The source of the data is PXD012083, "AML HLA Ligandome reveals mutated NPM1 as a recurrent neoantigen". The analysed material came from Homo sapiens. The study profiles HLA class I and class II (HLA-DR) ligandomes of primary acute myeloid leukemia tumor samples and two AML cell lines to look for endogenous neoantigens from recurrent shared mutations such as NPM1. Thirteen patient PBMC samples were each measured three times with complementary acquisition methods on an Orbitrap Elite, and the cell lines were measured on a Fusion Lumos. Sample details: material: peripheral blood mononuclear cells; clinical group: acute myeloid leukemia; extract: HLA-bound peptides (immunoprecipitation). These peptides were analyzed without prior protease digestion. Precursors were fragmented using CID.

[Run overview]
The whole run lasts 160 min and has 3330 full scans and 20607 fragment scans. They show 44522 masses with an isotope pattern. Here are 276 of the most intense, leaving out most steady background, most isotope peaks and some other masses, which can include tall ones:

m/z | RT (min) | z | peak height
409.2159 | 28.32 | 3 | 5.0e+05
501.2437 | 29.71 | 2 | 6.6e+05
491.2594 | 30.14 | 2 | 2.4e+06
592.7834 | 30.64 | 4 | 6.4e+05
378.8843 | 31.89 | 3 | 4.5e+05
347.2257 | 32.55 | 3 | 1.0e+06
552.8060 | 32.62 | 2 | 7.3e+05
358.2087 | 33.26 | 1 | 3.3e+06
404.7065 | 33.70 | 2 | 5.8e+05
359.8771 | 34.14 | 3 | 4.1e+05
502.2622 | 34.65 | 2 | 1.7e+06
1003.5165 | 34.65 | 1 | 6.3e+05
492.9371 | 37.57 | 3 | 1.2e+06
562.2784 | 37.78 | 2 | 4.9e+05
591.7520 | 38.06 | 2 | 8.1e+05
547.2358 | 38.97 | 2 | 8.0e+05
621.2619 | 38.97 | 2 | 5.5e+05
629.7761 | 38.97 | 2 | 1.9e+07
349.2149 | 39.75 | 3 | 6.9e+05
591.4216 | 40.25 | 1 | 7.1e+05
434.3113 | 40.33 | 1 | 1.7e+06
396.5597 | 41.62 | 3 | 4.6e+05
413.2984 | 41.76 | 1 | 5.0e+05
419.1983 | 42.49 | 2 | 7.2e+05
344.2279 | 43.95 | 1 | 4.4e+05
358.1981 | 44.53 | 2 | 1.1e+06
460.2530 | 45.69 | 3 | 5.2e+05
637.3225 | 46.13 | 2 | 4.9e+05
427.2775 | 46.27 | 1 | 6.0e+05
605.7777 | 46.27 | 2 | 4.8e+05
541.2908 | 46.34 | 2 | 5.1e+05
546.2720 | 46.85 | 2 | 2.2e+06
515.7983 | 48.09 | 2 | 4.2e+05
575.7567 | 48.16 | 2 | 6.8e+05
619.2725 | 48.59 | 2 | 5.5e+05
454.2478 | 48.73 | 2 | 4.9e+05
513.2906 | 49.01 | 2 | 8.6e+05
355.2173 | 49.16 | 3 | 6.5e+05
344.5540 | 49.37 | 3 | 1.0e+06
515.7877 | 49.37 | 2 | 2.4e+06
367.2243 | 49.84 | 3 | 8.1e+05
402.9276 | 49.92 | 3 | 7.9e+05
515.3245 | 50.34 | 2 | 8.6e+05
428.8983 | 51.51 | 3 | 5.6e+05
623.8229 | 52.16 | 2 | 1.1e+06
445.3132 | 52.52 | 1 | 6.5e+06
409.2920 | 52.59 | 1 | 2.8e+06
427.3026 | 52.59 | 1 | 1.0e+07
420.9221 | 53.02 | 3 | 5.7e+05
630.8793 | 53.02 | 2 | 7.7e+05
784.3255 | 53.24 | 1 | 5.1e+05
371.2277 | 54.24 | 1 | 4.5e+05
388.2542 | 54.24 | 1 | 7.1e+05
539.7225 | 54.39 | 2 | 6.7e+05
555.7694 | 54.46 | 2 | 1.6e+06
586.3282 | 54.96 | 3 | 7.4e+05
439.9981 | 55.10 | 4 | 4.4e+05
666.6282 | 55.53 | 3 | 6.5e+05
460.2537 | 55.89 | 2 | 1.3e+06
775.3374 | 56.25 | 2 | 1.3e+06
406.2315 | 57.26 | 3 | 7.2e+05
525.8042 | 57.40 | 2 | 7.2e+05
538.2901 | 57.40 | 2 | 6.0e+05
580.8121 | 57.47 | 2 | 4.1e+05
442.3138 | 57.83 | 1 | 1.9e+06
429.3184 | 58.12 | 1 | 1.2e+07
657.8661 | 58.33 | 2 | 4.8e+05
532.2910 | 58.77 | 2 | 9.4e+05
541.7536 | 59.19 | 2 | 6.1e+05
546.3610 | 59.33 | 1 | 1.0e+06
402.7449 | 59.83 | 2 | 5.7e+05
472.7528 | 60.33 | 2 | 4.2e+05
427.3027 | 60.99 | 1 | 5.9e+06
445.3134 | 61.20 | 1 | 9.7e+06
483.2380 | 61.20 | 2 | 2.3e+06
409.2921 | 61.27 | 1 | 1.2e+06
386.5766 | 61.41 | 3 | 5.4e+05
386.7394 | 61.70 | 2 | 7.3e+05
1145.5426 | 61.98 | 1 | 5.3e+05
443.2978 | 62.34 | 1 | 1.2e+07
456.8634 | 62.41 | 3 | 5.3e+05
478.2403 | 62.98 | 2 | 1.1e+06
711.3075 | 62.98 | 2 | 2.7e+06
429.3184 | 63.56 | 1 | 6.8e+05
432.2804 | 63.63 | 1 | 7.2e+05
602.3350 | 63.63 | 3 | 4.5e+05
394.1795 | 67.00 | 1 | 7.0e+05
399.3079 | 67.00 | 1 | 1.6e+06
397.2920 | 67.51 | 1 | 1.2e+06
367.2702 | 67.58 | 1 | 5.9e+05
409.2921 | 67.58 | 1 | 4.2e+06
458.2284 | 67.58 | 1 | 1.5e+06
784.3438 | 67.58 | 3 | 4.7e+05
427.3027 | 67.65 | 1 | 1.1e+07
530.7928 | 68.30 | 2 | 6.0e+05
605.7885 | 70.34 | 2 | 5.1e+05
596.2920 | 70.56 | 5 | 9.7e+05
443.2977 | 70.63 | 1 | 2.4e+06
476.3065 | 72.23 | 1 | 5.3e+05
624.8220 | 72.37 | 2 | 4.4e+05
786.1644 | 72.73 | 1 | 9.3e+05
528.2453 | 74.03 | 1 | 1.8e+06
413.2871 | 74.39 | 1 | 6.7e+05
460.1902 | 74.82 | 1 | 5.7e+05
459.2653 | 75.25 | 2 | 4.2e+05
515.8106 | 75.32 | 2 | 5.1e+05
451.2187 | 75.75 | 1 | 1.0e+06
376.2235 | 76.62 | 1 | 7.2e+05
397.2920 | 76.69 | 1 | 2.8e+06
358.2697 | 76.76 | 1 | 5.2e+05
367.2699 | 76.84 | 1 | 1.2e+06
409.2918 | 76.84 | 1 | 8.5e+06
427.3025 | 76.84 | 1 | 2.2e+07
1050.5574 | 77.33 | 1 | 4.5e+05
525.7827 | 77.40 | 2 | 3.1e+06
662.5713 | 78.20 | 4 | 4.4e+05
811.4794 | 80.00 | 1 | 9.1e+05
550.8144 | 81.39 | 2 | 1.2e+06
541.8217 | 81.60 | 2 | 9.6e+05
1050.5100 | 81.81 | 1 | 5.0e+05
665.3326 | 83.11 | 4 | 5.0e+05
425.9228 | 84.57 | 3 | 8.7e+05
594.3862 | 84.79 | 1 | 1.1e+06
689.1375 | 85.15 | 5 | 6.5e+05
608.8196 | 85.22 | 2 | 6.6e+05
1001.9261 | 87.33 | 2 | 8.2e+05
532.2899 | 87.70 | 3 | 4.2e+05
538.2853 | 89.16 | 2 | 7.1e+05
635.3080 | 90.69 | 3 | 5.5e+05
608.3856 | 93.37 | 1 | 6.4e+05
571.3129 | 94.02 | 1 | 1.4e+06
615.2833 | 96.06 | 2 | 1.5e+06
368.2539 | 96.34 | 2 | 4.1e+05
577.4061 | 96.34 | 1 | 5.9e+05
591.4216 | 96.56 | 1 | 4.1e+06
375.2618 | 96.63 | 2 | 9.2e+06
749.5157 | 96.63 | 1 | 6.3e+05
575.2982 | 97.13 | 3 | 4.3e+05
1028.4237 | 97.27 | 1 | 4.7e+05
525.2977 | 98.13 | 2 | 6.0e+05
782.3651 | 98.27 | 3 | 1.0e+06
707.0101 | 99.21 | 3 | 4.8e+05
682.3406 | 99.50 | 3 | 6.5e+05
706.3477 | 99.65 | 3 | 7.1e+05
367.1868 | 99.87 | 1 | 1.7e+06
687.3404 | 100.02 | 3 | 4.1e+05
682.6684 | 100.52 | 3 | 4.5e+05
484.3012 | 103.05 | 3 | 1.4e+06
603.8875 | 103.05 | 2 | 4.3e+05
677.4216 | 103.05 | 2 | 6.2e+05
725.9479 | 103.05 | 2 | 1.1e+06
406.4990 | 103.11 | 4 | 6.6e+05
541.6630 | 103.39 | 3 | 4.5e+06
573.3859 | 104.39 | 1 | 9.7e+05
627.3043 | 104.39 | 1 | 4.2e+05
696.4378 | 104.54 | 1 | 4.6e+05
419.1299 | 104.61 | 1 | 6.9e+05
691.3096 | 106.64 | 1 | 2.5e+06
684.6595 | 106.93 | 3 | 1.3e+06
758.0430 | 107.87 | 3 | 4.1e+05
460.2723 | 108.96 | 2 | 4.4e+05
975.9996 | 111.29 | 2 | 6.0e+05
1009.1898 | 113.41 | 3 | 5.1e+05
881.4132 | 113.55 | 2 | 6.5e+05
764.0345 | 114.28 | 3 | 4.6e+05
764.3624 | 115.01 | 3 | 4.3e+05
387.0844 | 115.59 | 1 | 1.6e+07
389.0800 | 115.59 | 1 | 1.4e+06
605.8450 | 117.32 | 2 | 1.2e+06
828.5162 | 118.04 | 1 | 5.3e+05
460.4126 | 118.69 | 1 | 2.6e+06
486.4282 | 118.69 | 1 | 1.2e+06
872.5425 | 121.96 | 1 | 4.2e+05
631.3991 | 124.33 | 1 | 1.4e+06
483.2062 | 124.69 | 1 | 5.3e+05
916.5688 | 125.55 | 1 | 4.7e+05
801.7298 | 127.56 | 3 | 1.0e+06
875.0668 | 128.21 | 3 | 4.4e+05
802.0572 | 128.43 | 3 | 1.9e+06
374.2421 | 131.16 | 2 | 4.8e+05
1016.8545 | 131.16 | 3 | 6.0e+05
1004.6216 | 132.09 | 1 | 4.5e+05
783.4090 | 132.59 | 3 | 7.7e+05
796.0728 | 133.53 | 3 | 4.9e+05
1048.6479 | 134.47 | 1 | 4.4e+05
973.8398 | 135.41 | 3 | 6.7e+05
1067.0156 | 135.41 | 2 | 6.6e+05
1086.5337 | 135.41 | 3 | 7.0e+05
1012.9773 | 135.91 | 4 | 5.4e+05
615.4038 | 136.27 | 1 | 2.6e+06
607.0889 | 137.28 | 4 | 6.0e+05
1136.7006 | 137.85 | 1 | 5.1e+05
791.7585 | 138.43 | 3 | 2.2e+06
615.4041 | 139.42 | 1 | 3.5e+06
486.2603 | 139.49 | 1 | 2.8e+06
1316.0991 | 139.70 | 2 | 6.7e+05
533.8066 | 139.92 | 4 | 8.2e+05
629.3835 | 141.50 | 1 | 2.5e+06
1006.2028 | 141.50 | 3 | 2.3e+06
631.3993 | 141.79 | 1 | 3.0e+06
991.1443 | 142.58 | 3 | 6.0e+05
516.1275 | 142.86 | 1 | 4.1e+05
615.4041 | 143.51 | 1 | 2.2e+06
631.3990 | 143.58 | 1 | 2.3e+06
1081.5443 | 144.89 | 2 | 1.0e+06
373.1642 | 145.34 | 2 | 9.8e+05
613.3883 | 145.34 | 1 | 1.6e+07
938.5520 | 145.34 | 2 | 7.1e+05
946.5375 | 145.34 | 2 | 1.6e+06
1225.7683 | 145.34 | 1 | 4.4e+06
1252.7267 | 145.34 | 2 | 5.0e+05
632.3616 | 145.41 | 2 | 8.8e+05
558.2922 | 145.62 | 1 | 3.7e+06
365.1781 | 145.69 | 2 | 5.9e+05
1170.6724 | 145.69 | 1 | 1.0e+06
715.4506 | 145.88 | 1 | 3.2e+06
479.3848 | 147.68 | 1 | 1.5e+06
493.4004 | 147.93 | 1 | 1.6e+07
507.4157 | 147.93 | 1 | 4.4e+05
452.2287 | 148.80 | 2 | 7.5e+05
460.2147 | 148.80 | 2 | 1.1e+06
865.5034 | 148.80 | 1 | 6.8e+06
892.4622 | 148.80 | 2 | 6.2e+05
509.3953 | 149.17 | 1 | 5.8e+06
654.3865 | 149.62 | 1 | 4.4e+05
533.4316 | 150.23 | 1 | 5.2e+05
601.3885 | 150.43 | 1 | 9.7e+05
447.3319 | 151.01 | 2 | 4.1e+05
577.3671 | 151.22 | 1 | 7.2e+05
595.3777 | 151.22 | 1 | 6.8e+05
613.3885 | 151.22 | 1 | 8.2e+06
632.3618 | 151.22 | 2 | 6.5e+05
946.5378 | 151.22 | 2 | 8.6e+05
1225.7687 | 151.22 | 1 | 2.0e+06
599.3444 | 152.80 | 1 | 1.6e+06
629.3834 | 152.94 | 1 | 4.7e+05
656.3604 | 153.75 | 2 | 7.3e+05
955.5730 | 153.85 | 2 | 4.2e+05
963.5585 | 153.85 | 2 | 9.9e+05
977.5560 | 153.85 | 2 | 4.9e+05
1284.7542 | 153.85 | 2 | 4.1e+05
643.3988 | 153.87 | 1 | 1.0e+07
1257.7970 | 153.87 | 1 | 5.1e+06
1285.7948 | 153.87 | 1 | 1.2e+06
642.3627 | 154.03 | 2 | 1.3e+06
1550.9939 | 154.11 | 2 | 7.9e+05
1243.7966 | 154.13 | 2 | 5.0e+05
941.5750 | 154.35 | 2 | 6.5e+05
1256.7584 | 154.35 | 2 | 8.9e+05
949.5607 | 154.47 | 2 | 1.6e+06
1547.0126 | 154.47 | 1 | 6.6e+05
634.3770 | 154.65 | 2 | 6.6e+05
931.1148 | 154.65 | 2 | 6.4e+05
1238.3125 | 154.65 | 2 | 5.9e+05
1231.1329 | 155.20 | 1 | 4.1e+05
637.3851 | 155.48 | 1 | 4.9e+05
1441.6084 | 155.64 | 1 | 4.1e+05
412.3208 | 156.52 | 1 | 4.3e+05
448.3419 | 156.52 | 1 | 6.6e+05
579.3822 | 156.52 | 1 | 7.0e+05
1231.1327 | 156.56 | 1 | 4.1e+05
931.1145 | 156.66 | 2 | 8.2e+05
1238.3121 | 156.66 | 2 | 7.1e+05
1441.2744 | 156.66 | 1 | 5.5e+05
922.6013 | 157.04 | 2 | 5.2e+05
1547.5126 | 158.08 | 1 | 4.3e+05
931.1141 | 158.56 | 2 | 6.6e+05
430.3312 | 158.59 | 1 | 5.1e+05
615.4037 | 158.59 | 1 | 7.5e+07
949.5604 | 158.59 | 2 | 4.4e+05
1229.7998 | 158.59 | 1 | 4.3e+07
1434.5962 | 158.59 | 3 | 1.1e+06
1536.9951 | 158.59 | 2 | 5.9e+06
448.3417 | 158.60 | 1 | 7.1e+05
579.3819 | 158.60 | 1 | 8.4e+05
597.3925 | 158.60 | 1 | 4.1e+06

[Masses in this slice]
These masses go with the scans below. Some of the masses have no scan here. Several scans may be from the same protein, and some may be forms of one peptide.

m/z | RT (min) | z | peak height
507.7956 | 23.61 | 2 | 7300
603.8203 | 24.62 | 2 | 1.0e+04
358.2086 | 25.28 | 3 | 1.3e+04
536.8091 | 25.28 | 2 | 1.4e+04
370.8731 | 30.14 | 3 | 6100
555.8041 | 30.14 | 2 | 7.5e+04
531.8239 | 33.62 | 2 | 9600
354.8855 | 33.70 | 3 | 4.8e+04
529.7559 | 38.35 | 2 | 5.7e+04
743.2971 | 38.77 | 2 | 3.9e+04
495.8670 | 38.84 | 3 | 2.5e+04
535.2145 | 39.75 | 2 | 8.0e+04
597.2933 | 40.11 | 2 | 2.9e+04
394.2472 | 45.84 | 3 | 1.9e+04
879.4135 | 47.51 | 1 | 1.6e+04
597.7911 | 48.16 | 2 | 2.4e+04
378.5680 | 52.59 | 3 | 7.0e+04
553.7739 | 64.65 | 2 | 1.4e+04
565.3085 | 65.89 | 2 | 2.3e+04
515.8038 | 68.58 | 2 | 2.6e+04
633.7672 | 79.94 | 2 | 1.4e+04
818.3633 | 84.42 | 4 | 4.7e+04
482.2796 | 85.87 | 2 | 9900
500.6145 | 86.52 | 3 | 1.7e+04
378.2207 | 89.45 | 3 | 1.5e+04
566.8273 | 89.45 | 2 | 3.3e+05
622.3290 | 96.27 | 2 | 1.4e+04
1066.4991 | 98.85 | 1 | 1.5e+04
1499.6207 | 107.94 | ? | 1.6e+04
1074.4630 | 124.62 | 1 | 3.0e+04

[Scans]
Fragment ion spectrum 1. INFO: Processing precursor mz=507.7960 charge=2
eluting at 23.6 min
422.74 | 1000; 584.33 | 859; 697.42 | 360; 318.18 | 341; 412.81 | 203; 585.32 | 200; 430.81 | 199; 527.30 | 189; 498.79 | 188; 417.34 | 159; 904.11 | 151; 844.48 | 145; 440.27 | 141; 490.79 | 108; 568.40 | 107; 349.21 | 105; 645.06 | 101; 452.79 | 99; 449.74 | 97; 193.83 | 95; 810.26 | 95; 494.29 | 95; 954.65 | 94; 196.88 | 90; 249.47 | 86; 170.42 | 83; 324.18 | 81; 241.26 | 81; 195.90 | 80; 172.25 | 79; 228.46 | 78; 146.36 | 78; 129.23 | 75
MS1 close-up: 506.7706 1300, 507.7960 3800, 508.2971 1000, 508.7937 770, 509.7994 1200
Peak labels: y3 +HKR = 440.27, y4 +S = 527.30, y5 +G = 584.33, y6 +I = 697.42, y6^2 = 349.21, y7 +F = 844.48, y7^2 = 422.74, b3 +AVF = 318.18, p-18^2 = 498.79
Sequence: AVFIGSHKR
ID confidence: 99%

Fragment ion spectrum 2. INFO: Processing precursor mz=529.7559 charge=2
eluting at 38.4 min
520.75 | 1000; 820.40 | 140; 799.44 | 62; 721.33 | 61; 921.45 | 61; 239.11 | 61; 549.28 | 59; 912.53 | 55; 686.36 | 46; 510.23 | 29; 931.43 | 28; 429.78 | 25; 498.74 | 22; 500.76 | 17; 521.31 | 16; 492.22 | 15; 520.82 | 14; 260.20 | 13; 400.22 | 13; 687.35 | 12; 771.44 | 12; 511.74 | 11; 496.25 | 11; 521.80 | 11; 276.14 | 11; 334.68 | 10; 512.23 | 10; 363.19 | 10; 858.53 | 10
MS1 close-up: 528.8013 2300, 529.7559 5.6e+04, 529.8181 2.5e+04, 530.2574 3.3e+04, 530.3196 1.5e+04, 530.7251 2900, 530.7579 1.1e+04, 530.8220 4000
Peak labels: y5 = 549.28, y7 +GD = 721.33, y8 +V = 820.40, y9 +T = 921.45, b2 +HT = 239.11, b5 +VGD = 510.23, b5-18 = 492.22, p-18^2 = 520.75
Sequence: HTVGDGLTCR
ID confidence: 90%

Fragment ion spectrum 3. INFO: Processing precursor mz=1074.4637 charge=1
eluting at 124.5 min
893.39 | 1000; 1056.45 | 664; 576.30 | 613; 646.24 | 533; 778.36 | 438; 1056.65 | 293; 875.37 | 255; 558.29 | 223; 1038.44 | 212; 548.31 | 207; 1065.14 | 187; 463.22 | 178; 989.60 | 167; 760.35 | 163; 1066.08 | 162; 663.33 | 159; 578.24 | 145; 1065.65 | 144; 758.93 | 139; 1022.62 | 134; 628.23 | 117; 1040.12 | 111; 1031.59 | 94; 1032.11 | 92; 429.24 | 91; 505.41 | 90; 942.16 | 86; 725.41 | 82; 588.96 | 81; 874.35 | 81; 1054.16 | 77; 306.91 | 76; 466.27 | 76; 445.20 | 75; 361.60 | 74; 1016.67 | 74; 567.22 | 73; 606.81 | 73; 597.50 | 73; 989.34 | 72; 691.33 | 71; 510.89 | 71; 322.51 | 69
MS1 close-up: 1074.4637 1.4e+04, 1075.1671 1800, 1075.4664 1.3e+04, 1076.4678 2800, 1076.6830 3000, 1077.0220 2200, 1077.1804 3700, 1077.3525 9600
Peak labels: y5 = 646.24, y7 +DL = 874.35, b4 = 429.24, b5 +F = 576.30, b6 +S = 663.33, b7 +D = 778.36, b8 +D = 893.39, y5-18 = 628.23, b5-18 = 558.29, b7-18 = 760.35, b8-18 = 875.37, a5 = 548.31, p-18 = 1056.45, int(SDLF) = 463.22
Sequence: LSDLFSDDY
ID confidence: 95%
Not ruled out: ISDLFDSYD (confidence 5%)

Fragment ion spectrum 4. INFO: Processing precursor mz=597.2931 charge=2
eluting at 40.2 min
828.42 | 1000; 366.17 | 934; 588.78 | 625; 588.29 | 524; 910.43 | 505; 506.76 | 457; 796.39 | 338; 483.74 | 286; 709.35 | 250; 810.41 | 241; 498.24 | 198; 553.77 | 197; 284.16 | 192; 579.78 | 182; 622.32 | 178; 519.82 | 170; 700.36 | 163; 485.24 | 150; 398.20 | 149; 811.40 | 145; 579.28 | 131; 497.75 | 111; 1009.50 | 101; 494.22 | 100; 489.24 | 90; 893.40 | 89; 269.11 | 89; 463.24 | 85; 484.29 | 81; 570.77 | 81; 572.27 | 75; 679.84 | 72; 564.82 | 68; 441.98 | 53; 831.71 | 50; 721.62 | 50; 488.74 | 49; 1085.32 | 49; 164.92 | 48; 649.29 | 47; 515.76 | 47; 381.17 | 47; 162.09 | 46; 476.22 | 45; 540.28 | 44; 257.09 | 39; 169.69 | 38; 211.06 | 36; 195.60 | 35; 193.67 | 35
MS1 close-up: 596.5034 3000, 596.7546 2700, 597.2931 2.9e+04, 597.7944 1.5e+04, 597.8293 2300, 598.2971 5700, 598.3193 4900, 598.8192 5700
Peak labels: y2 +SY = 269.11, y3 +P = 366.17, y4 +Q = 494.22, y5 +K = 622.32, y6 +S = 709.35, y7 +S = 796.39, y8 +N = 910.43, y9 +V = 1009.50, y10^2 +P = 553.77, b3 +SPV = 284.16, b4 +N = 398.20, b5 +S = 485.24, b6 +S = 572.27, b7 +K = 700.36, b8 +Q = 828.42, b9^2 +P = 463.24, b10^2 +S = 506.76, y4-18 = 476.22, y8-17 = 893.40, b4-17 = 381.17, b8-18 = 810.41, b8-17 = 811.40, b10-18^2 = 497.75, b10-17^2 = 498.24, p-18^2 = 588.29, p-17^2 = 588.78
Sequence: SPVNSSKQPSY
ID confidence: 99%

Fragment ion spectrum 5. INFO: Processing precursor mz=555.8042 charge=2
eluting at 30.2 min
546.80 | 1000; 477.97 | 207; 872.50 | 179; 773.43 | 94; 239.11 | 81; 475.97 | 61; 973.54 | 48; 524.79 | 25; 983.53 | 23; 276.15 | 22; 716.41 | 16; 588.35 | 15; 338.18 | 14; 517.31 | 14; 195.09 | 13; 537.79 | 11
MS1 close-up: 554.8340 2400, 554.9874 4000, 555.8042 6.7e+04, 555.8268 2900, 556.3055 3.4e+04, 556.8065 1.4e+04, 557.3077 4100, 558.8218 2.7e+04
Peak labels: y5 = 517.31, y6 +A = 588.35, y8 +GA = 716.41, y9 +G = 773.43, y10 +V = 872.50, y11 +T = 973.54, b2 +HT = 239.11, b3 +V = 338.18, p-18^2 = 546.80
Sequence: HTVGGAAGVVSR
ID confidence: 99%

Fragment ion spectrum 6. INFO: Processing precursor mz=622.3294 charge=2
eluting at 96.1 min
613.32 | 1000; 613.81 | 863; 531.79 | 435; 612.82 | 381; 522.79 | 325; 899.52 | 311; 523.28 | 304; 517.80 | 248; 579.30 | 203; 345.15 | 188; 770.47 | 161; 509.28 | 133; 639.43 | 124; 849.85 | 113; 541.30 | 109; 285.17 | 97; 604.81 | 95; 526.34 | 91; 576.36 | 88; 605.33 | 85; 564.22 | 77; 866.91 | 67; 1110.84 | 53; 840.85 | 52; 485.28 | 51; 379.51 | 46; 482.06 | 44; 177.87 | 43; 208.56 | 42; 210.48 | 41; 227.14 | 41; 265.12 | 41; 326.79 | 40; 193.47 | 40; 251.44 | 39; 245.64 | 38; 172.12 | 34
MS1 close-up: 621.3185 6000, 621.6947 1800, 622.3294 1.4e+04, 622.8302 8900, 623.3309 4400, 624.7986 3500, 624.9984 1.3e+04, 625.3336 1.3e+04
Peak labels: y2 +YY = 345.15, b2 +QR = 285.17, b4 +LK = 526.34, b5 +I = 639.43, b6 +M = 770.47, b7 +E = 899.52, b8^2 +Y = 531.79, b8-18^2 = 522.79, b8-17^2 = 523.28, p-18^2 = 613.32, p-17^2 = 613.81
Sequence: QRLKIMEYY
ID confidence: 99%

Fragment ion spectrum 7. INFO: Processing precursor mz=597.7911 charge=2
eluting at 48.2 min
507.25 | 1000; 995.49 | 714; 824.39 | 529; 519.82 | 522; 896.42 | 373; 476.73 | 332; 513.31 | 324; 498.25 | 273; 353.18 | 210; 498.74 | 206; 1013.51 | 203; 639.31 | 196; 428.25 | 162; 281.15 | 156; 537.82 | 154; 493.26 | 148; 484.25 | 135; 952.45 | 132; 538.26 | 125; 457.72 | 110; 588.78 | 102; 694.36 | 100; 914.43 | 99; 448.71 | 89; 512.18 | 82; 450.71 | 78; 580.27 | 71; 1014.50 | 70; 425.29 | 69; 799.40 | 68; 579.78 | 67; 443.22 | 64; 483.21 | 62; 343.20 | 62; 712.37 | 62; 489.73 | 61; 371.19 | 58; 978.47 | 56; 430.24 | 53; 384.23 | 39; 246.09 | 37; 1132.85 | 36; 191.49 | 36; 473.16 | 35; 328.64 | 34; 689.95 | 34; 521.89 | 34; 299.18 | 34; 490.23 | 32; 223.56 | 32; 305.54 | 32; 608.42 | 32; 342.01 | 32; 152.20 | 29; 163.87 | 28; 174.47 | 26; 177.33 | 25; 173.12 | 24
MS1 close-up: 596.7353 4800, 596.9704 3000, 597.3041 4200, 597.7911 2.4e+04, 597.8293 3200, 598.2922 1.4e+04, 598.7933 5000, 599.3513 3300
Peak labels: y2 +VY = 281.15, y4 +SD = 483.21, y5 +R = 639.31, y7 +GQ = 824.39, y8 +Q = 952.45, y8^2 = 476.73, b3 +ELQ = 371.19, b6 +GQR = 712.37, b7 +S = 799.40, b8 +D = 914.43, b8^2 = 457.72, b9 +V = 1013.51, b9^2 = 507.25, b3-18 = 353.18, b5-18 = 538.26, b6-18 = 694.36, b8-18 = 896.42, b8-18^2 = 448.71, b9-18 = 995.49, b9-18^2 = 498.25, b9-17^2 = 498.74, p-18^2 = 588.78
Sequence: ELQGQRSDVY
ID confidence: 99%

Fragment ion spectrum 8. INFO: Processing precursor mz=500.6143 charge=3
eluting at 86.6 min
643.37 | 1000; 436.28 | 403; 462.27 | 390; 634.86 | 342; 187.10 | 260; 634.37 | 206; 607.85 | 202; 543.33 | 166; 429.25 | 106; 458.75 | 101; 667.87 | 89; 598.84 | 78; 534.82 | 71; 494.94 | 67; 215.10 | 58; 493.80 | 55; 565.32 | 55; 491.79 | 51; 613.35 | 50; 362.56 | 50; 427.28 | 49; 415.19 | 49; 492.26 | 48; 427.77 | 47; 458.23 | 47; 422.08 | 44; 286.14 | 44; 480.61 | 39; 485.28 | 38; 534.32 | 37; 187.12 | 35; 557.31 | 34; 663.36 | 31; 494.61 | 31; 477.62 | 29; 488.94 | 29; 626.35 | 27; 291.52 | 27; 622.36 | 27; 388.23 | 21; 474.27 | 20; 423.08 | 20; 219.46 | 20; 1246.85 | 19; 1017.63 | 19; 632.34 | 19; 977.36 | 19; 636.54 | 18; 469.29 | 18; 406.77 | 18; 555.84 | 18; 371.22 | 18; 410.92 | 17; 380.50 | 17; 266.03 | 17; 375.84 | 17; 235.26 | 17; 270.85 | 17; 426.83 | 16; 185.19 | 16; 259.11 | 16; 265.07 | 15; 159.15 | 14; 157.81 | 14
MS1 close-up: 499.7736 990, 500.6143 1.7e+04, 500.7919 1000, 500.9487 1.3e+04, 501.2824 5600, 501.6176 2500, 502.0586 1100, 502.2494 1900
Peak labels: y7^2 = 436.28, y8^2 +D = 493.80, y9^2 +V = 543.33, y10^2 +E = 607.85, y11^2 +A = 643.37, y11^3 = 429.25, y12^3 +V = 462.27, b2 +DV = 215.10, b3 +A = 286.14, b4 +E = 415.19, b12^2 = 663.36, y7-18^2 = 427.28, y7-17^2 = 427.77, y8-17^2 = 485.28, y9-18^2 = 534.32, y9-17^2 = 534.82, y11-18^2 = 634.37, y11-17^2 = 634.86, p-18^3 = 494.61, p-17^3 = 494.94
Sequence: DVAEVDTVRRALR
ID confidence: 99%

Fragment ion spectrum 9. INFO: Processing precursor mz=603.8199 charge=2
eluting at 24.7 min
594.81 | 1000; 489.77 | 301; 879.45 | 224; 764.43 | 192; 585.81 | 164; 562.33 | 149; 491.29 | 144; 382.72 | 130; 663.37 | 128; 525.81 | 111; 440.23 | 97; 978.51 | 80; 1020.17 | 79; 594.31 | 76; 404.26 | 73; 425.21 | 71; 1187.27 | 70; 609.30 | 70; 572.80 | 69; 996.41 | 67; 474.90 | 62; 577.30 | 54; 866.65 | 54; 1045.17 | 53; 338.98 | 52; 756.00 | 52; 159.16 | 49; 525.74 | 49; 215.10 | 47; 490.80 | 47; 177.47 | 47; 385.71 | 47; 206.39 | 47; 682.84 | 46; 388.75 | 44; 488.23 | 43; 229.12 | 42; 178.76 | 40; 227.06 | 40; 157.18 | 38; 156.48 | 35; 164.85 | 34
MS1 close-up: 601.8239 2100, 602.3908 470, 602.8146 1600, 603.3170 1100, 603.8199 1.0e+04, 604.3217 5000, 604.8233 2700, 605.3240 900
Peak labels: y3 +TKR = 404.26, y4 +S = 491.29, y5 +A = 562.33, y6 +T = 663.37, y7 +T = 764.43, y7^2 = 382.72, y8 +D = 879.45, y8^2 = 440.23, y9 +V = 978.51, y9^2 = 489.77, b2 +EV = 229.12, b4-18 = 425.21, p-18^2 = 594.81
Sequence: EVVDTTASTKR
ID confidence: 99%

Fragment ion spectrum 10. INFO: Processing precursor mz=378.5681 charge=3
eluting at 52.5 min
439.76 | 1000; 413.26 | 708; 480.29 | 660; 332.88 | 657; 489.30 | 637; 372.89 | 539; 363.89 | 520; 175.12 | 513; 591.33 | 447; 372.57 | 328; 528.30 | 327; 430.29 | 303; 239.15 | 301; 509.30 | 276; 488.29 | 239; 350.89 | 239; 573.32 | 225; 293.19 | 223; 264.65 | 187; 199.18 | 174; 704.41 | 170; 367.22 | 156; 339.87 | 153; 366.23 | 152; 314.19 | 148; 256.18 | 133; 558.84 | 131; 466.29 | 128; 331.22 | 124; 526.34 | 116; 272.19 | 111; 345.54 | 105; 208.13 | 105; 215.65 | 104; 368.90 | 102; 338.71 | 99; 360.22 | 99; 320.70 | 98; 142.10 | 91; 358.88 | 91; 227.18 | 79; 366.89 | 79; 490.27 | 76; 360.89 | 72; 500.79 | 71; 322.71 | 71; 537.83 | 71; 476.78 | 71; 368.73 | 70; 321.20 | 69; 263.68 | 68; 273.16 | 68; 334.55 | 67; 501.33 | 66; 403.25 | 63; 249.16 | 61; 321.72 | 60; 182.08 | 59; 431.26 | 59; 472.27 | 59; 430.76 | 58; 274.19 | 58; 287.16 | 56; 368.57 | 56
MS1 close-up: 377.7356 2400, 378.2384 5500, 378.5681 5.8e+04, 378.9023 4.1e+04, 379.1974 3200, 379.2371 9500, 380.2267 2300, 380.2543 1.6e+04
Peak labels: y1 +R = 175.12, y2 +R = 331.22, y3 +V = 430.29, y3^2 = 215.65, y4^2 +I = 272.19, y5^2 +T = 322.71, y6^2 +S = 366.23, y7^2 +F = 439.76, y8^3 +R = 345.54, b2 +VR = 256.18, b3 +F = 403.25, b4 +S = 490.27, b5 +T = 591.33, b6 +I = 704.41, b8^2 +VR = 480.29, y2-17 = 314.19, y3-17 = 413.26, y4-17 = 526.34, y4-17^2 = 263.68, y7-18^2 = 430.76, y7-17^2 = 431.26, y8-17^2 = 509.30, b2-17 = 239.15, b4-18 = 472.27, b5-18 = 573.32, b5-18^2 = 287.16, p-18^3 = 372.57, p-17^3 = 372.89
Sequence: VRFSTIVRR
ID confidence: 99%

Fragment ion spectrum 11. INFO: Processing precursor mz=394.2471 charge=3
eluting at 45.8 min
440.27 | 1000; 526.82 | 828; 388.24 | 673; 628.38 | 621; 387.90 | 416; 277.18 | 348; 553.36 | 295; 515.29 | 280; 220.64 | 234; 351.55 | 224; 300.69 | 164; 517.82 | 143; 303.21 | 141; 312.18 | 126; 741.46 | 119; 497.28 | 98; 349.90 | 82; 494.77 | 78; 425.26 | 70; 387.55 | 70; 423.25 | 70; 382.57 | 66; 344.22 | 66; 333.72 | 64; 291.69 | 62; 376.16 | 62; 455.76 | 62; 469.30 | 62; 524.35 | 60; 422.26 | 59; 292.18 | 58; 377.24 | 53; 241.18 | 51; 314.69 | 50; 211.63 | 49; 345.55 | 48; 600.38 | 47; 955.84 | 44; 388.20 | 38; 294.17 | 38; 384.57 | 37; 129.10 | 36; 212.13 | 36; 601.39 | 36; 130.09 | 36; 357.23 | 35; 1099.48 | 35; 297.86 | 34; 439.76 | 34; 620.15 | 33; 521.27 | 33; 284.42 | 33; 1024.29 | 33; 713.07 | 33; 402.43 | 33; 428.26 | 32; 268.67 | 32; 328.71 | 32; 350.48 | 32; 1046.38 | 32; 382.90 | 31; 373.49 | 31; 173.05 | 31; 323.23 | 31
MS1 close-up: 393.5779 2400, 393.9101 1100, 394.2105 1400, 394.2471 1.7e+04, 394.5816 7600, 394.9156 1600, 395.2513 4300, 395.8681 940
Peak labels: y2 +RK = 303.21, y3 +H = 440.27, y3^2 = 220.64, y4 +L = 553.36, y4^2 = 277.18, y5^2 +L = 333.72, y6^2 +S = 377.24, y8^2 +IA = 469.30, b4 = 428.26, b5 +S = 515.29, b6 +L = 628.38, b6^2 = 314.69, b7 +L = 741.46, b8^2 +H = 439.76, b9^2 +R = 517.82, y1-18 = 129.10, y1-17 = 130.09, y3-18 = 422.26, y3-17 = 423.25, y3-17^2 = 212.13, y4-17^2 = 268.67, b5-18 = 497.28, a6 = 600.38, p-18^3 = 388.24, int(HR) = 294.17
Sequence: SRIASLLHRK
ID confidence: 99%

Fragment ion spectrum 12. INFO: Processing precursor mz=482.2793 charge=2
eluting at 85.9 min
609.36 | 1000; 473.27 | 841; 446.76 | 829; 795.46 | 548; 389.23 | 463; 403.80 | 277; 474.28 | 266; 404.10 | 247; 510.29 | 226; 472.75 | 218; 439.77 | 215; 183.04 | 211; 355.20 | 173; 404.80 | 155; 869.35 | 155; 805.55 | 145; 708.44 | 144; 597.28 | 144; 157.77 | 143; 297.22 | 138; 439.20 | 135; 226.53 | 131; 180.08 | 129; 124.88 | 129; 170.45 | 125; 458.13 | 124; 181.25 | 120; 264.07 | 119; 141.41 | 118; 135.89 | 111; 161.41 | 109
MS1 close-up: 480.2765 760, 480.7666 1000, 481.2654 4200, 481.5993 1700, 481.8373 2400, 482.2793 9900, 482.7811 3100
Peak labels: y4 = 510.29, y5 +V = 609.36, y6 +V = 708.44, y7 +S = 795.46, y8^2 +P = 446.76, b4 = 355.20, y7-18^2 = 389.23, p-18^2 = 473.27
Sequence: APSVVKISY
ID confidence: 98%

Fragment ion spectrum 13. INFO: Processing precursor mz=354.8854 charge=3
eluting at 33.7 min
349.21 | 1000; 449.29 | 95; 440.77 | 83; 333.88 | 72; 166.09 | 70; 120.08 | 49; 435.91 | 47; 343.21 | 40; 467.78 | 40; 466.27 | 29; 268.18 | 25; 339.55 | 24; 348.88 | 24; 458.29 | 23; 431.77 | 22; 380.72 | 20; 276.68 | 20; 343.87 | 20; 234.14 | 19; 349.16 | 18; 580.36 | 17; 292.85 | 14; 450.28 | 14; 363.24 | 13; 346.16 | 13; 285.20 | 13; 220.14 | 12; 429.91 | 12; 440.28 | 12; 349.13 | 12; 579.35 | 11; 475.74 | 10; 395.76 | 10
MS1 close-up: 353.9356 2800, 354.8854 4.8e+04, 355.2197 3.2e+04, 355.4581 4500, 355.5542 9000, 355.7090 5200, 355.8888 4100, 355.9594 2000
Peak labels: y1 +F = 166.09, y4 +KTA = 466.27, y5 +I = 579.35, y8^2 +RQA = 467.78, b2 +KR = 285.20, b6^2 = 363.24, b8^2 +TA = 449.29, y7-18^2 = 380.72, b2-17 = 268.18, b4-17^2 = 234.14, b5-17 = 580.36, b8-18^2 = 440.28, b8-17^2 = 440.77, p-18^3 = 348.88, p-17^3 = 349.21, immonium F = 120.08
Sequence: KRQAIKTAF
ID confidence: 99%

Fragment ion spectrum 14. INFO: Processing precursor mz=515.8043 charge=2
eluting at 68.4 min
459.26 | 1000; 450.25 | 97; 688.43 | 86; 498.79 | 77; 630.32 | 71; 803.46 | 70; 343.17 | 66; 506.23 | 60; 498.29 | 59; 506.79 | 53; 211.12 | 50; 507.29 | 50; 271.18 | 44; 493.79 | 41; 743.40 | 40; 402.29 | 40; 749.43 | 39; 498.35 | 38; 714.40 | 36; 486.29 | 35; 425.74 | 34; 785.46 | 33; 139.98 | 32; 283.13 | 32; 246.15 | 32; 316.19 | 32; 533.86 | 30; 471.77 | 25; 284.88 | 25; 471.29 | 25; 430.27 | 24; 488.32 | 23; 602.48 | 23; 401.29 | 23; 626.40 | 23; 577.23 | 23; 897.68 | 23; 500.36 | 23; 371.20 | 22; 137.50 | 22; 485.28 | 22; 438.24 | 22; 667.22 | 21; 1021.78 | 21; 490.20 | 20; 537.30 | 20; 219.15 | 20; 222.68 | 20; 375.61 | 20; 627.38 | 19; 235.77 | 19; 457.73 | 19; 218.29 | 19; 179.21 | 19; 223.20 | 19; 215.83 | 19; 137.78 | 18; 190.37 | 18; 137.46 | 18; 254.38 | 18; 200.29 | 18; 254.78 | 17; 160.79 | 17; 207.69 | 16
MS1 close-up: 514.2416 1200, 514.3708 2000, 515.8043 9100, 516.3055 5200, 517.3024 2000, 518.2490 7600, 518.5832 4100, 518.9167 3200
Peak labels: y3 +LRL = 401.29, y6 +STV = 688.43, y7 +D = 803.46, b3 +ARD = 343.17, b6 +STV = 630.32, b7 +L = 743.40, b8^2 +R = 450.25, y2-17 = 271.18, y7-18 = 785.46, y8-17^2 = 471.77, b2-17 = 211.12, p-18^2 = 506.79, p-17^2 = 507.29
Sequence: ARDSTVLRL
ID confidence: 99%

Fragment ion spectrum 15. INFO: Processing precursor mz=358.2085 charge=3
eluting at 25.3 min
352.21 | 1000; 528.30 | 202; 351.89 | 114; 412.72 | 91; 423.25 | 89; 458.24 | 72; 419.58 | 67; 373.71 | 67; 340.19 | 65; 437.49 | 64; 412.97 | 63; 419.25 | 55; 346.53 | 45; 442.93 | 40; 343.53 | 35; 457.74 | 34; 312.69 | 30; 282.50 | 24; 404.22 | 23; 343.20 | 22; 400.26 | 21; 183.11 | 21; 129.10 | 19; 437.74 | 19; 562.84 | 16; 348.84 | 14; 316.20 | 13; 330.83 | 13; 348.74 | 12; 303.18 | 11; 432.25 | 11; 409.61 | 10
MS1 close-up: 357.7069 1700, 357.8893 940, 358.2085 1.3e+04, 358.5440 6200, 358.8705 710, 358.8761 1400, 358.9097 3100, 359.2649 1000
Peak labels: y2 +QR = 303.18, y3 +T = 404.22, y5^2 +KV = 316.20, y6^2 +D = 373.71, y7^2 +V = 423.25, y7^3 = 282.50, p-18^3 = 352.21, int(VDK) = 343.20
Sequence: QVVDKVTQR
ID confidence: 98%

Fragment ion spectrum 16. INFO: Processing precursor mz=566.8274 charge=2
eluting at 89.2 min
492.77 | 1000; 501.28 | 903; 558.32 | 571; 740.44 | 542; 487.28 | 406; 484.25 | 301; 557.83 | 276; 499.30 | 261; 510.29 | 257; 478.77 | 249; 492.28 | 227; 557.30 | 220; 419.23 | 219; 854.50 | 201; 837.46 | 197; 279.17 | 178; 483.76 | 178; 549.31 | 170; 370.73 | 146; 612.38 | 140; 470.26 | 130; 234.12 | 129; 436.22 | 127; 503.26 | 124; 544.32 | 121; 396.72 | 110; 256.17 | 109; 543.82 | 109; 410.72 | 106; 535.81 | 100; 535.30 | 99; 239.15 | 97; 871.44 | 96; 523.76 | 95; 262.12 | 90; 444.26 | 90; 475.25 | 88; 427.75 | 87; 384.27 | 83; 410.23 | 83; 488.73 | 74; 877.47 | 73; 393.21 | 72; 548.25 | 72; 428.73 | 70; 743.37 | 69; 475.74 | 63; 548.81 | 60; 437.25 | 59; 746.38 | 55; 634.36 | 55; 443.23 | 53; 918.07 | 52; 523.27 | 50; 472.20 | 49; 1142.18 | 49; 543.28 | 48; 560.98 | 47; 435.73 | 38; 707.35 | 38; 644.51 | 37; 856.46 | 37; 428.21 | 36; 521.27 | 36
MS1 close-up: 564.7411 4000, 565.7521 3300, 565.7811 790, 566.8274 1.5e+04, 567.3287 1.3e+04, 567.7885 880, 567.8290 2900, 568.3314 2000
Peak labels: y2 +FL = 279.17, y3 +N = 393.21, y4 +Q = 521.27, y5 +L = 634.36, y7 +KD = 877.47, b2 +VR = 256.17, b3 +K = 384.27, b4 +D = 499.30, b5 +L = 612.38, b6 +Q = 740.44, b6^2 = 370.73, b7 +N = 854.50, b7^2 = 427.75, b8^2 +F = 501.28, y4-18 = 503.26, b2-17 = 239.15, b7-17 = 837.46, b7-17^2 = 419.23, b8-18^2 = 492.28, b8-17^2 = 492.77, p-18^2 = 557.83, p-17^2 = 558.32, int(NF-28) = 234.12, int(NF) = 262.12
Sequence: VRKDLQNFL
ID confidence: 99%

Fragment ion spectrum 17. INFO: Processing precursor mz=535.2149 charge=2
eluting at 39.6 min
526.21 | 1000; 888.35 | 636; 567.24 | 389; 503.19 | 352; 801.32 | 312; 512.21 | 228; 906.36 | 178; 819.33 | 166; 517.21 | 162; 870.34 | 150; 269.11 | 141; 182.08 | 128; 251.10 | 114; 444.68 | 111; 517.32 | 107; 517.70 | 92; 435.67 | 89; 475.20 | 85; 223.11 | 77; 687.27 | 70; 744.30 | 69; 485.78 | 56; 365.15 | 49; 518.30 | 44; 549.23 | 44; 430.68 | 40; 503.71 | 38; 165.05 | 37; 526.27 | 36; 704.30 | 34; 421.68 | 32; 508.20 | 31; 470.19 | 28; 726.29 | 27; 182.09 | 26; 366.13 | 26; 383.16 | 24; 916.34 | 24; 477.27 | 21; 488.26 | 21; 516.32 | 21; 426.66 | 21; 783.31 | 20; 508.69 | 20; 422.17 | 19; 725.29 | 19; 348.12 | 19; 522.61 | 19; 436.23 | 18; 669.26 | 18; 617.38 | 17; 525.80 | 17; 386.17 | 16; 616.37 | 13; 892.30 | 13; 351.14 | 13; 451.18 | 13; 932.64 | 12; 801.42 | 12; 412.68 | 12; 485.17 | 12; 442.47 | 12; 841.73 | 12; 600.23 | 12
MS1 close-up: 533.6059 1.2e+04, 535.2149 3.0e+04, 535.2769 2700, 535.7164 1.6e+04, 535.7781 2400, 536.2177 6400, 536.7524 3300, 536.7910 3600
Peak labels: y2 +SY = 269.11, y4 +GG = 383.16, y5 +S = 470.19, y6 +P = 567.24, y7 +H = 704.30, y8 +D = 819.33, y9 +S = 906.36, b2 +YS = 251.10, b3 +D = 366.13, b4 +H = 503.19, b6 +PS = 687.27, b7 +G = 744.30, b8 +G = 801.32, b9 +S = 888.35, b9^2 = 444.68, y4-18 = 365.15, y6-18 = 549.23, b3-18 = 348.12, b4-18 = 485.17, b6-18 = 669.26, b7-18 = 726.29, b8-18 = 783.31, b9-18 = 870.34, b9-18^2 = 435.67, a2 = 223.11, a4 = 475.20, p-18^2 = 526.21, int(PSGGS) = 386.17
Sequence: YSDHPSGGSY
ID confidence: 99%

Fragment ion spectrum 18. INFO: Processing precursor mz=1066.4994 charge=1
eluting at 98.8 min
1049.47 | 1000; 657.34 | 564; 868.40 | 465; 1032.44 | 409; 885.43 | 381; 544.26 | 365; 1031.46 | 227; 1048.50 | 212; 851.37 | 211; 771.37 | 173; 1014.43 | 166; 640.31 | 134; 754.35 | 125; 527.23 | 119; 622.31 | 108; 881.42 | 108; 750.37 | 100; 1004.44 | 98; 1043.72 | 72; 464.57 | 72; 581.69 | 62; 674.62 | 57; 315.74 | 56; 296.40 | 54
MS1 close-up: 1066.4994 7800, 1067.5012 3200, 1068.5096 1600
Peak labels: y5 = 622.31, y6 +Q = 750.37, y7 +M = 881.42, b5 = 544.26, b6 +I = 657.34, b7 +N = 771.37, b8 +N = 885.43, b5-17 = 527.23, b6-17 = 640.31, b7-17 = 754.35, b8-17 = 868.40, p-18 = 1048.50, p-17 = 1049.47
Sequence: NAMQVINNY
ID confidence: 99%

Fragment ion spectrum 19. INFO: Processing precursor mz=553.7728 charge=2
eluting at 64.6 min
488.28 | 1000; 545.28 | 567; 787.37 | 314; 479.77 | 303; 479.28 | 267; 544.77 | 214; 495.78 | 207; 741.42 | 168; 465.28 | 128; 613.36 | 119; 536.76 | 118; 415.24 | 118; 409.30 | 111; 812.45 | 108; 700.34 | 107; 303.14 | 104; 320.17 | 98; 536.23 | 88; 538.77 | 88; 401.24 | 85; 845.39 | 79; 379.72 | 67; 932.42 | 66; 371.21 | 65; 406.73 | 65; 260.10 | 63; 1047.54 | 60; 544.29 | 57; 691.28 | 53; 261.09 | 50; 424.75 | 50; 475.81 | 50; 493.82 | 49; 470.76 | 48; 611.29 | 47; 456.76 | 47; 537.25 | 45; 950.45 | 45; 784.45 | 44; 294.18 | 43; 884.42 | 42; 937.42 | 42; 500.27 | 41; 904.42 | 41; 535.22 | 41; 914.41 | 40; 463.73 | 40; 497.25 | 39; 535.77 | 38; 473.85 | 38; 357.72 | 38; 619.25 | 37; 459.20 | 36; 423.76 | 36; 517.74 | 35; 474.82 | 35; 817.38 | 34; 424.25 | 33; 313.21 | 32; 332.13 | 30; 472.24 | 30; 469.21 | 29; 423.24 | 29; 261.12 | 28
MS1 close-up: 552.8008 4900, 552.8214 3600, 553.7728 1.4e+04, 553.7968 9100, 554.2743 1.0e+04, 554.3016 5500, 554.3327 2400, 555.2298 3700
Peak labels: y6 = 700.34, y7 +S = 787.37, y8^2 +R = 472.24, b2 +YR = 320.17, b5 +SGF = 611.29, b7 +SF = 845.39, b8 +S = 932.42, y8-17^2 = 463.73, b2-17 = 303.14, b8-18 = 914.41, p-18^2 = 544.77
Sequence: YRSGFSFSR
ID confidence: 99%

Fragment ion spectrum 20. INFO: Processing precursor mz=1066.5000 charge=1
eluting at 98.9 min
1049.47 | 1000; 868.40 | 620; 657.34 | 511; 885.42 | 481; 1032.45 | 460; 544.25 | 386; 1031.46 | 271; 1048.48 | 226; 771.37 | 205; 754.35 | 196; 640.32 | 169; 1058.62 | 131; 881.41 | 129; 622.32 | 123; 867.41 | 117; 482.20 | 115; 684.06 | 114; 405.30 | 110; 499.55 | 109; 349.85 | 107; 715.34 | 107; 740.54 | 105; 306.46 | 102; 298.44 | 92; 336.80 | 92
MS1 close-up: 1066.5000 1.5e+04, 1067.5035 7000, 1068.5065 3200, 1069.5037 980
The same precursor as scan 18 and at about the same time. Recurring here: scan 18's b5, b6, b7, b8, y5 and y7.
Peak labels: y5 = 622.32, y7 +MQ = 881.41, b5 = 544.25, b6 +I = 657.34, b7 +N = 771.37, b8 +N = 885.42, b6-17 = 640.32, b7-17 = 754.35, b8-18 = 867.41, b8-17 = 868.40, p-18 = 1048.48, p-17 = 1049.47
Sequence: NAMQVINNY
ID confidence: 99%

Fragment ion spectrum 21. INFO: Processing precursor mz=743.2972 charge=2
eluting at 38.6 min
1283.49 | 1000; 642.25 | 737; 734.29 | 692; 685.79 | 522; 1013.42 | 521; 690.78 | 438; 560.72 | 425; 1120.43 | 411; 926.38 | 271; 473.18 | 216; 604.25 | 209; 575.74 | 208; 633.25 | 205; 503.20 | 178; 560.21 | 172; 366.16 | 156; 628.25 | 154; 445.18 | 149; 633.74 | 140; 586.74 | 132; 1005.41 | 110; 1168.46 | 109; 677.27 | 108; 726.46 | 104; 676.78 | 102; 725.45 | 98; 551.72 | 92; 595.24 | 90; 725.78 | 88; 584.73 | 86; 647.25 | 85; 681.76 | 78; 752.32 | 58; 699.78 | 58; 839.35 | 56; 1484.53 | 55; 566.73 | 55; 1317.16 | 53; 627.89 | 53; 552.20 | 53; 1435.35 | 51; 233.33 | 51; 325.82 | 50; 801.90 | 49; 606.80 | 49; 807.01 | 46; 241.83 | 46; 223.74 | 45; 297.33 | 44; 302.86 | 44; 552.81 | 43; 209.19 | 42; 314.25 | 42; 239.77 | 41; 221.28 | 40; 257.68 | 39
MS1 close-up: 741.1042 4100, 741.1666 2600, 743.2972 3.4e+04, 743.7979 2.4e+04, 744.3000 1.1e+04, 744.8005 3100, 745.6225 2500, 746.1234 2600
Peak labels: y3 +YPS = 366.16, y6 +RDD = 752.32, y7 +S = 839.35, y8 +S = 926.38, y9 +S = 1013.42, y10^2 +H = 575.74, y11^2 +G = 604.25, y12^2 +Y = 685.79, b4 = 473.18, b5 +S = 560.21, b6 +S = 647.25, b9 +SRD = 1005.41, b9^2 = 503.20, b10 +D = 1120.43, b10^2 = 560.72, b11 +Y = 1283.49, b11^2 = 642.25, b12^2 +P = 690.78, y10-18^2 = 566.73, y11-18^2 = 595.24, y12-18^2 = 676.78, y12-17^2 = 677.27, b10-18^2 = 551.72, b10-17^2 = 552.20, b11-18^2 = 633.25, b11-17^2 = 633.74, a4 = 445.18, p-18^2 = 734.29
Sequence: DYGHSSSRDDYPS
ID confidence: 99%

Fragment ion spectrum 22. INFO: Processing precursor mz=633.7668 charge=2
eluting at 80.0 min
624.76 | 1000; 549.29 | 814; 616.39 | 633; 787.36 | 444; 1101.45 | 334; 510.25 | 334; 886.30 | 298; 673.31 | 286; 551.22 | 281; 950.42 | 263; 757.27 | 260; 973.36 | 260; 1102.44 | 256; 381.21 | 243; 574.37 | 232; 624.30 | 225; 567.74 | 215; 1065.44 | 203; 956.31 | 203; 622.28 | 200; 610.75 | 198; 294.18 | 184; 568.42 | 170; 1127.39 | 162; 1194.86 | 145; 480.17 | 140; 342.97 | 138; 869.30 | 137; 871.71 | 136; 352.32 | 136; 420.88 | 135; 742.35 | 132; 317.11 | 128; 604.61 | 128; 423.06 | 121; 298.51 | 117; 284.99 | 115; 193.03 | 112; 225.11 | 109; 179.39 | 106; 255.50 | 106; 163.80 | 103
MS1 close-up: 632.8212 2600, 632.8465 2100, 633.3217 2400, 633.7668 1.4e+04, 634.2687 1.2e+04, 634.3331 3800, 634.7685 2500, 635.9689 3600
Peak labels: y2 +KF = 294.18, y3 +S = 381.21, y4 +E = 510.25, y5 +Y = 673.31, y6 +N = 787.36, y7 +Y = 950.42, y8 +D = 1065.44, b4 = 317.11, b5 +Y = 480.17, b7 +NY = 757.27, b8 +E = 886.30, b9 +S = 973.36, b10 +K = 1101.45, b10^2 = 551.22, y9-18^2 = 567.74, b8-17 = 869.30, b9-17 = 956.31, p-18^2 = 624.76
Sequence: GGSDYNYESKF
ID confidence: 99%

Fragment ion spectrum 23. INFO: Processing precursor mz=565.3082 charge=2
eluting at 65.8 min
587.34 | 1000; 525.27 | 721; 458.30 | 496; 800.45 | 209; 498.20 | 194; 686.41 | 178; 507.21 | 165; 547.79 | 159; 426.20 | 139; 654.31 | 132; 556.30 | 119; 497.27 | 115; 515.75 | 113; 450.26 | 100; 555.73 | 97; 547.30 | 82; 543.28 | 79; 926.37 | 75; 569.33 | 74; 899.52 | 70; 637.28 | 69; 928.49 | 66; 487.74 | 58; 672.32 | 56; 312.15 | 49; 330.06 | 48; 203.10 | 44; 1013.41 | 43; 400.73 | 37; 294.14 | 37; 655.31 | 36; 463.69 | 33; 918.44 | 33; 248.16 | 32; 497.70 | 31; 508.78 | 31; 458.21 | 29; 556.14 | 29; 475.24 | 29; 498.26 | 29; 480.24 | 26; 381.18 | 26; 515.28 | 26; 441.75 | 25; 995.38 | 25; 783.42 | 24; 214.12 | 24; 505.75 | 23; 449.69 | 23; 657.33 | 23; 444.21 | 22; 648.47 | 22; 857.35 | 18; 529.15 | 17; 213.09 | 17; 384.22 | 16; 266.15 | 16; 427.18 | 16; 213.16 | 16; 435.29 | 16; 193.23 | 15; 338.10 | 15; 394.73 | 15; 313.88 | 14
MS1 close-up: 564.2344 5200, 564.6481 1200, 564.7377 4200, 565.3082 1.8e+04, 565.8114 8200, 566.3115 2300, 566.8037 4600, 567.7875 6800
Peak labels: y2 +TK = 248.16, y4 +PL = 458.30, y5 +E = 587.34, y6 +V = 686.41, y7 +N = 800.45, y7^2 = 400.73, y8 +V = 899.52, y8^2 = 450.26, b4 = 444.21, b5 +V = 543.28, b6 +E = 672.32, y5-18 = 569.33, y7-17 = 783.42, y8-17^2 = 441.75, b2-18 = 213.09, b3-18 = 312.15, b4-18 = 426.20, b4-17 = 427.18, b5-18 = 525.27, b6-18 = 654.31, a2 = 203.10, a5 = 515.28, p-18^2 = 556.30
Sequence: ETVNVEPLTK
ID confidence: 99%

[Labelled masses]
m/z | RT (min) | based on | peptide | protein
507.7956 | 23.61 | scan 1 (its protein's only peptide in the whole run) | AVFIGSHKR | CD300LB (rests on one peptide)
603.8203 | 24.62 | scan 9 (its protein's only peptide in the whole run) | EVVDTTASTKR | MKI67 (rests on one peptide)
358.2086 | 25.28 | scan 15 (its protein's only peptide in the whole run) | QVVDKVTQR | SP110 (rests on one peptide)
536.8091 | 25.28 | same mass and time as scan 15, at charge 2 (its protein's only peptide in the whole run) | QVVDKVTQR | SP110 (rests on one peptide)
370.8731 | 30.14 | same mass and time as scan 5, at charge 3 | HTVGGAAGVVSR | VPS13C
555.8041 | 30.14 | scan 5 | HTVGGAAGVVSR | VPS13C
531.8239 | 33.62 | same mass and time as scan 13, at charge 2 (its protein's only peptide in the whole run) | KRQAIKTAF | ERCC5 (rests on one peptide)
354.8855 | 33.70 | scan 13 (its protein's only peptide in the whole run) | KRQAIKTAF | ERCC5 (rests on one peptide)
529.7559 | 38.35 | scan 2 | HTVGDGLTCR | STAB1
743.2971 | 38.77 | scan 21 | DYGHSSSRDDYPS | RBMX (or a close relative)
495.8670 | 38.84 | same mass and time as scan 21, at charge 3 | DYGHSSSRDDYPS | RBMX (or a close relative)
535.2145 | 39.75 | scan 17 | YSDHPSGGSY | RBMX (or a close relative)
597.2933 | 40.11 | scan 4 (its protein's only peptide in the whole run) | SPVNSSKQPSY | ATP5MC1 (rests on one peptide)
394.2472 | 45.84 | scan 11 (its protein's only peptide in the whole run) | SRIASLLHRK | CDC5L (rests on one peptide)
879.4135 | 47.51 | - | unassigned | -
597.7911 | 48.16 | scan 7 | ELQGQRSDVY | TYROBP
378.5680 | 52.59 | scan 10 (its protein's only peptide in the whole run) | VRFSTIVRR | DUSP1 (rests on one peptide)
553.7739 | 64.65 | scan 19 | YRSGFSFSR | STAB1
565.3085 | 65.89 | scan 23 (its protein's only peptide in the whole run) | ETVNVEPLTK | DCTN1 (rests on one peptide)
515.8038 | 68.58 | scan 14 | ARDSTVLRL | PNPLA6
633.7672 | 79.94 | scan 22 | GGSDYNYESKF | ILF3
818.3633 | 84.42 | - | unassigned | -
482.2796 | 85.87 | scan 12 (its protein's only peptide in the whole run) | APSVVKISY | SMARCA2 (rests on one peptide)
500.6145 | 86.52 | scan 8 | DVAEVDTVRRALR | PLEC
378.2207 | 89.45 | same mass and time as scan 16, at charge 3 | VRKDLQNFL | S100A9
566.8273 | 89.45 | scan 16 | VRKDLQNFL | S100A9
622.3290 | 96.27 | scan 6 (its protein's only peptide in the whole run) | QRLKIMEYY | ATP6V1E1 (or a close relative) (rests on one peptide)
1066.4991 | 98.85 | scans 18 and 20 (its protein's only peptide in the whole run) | NAMQVINNY | RNASE2 (rests on one peptide)
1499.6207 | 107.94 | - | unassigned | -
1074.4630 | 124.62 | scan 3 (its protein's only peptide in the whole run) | LSDLFSDDY | CEBPB (rests on one peptide)

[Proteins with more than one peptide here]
- Scans 2 and 19: 2 peptides of Stabilin-1 (STAB1, Q9NY15). These scans cover residues 1297-1305 and 1573-1582 of its 2570 residues.
- Scans 17 and 21: 2 peptides of RNA-binding motif protein, X chromosome (RBMX, P38159). These scans cover residues 245-257 and 272-281 of its 391 residues. Each could also come from a close relative.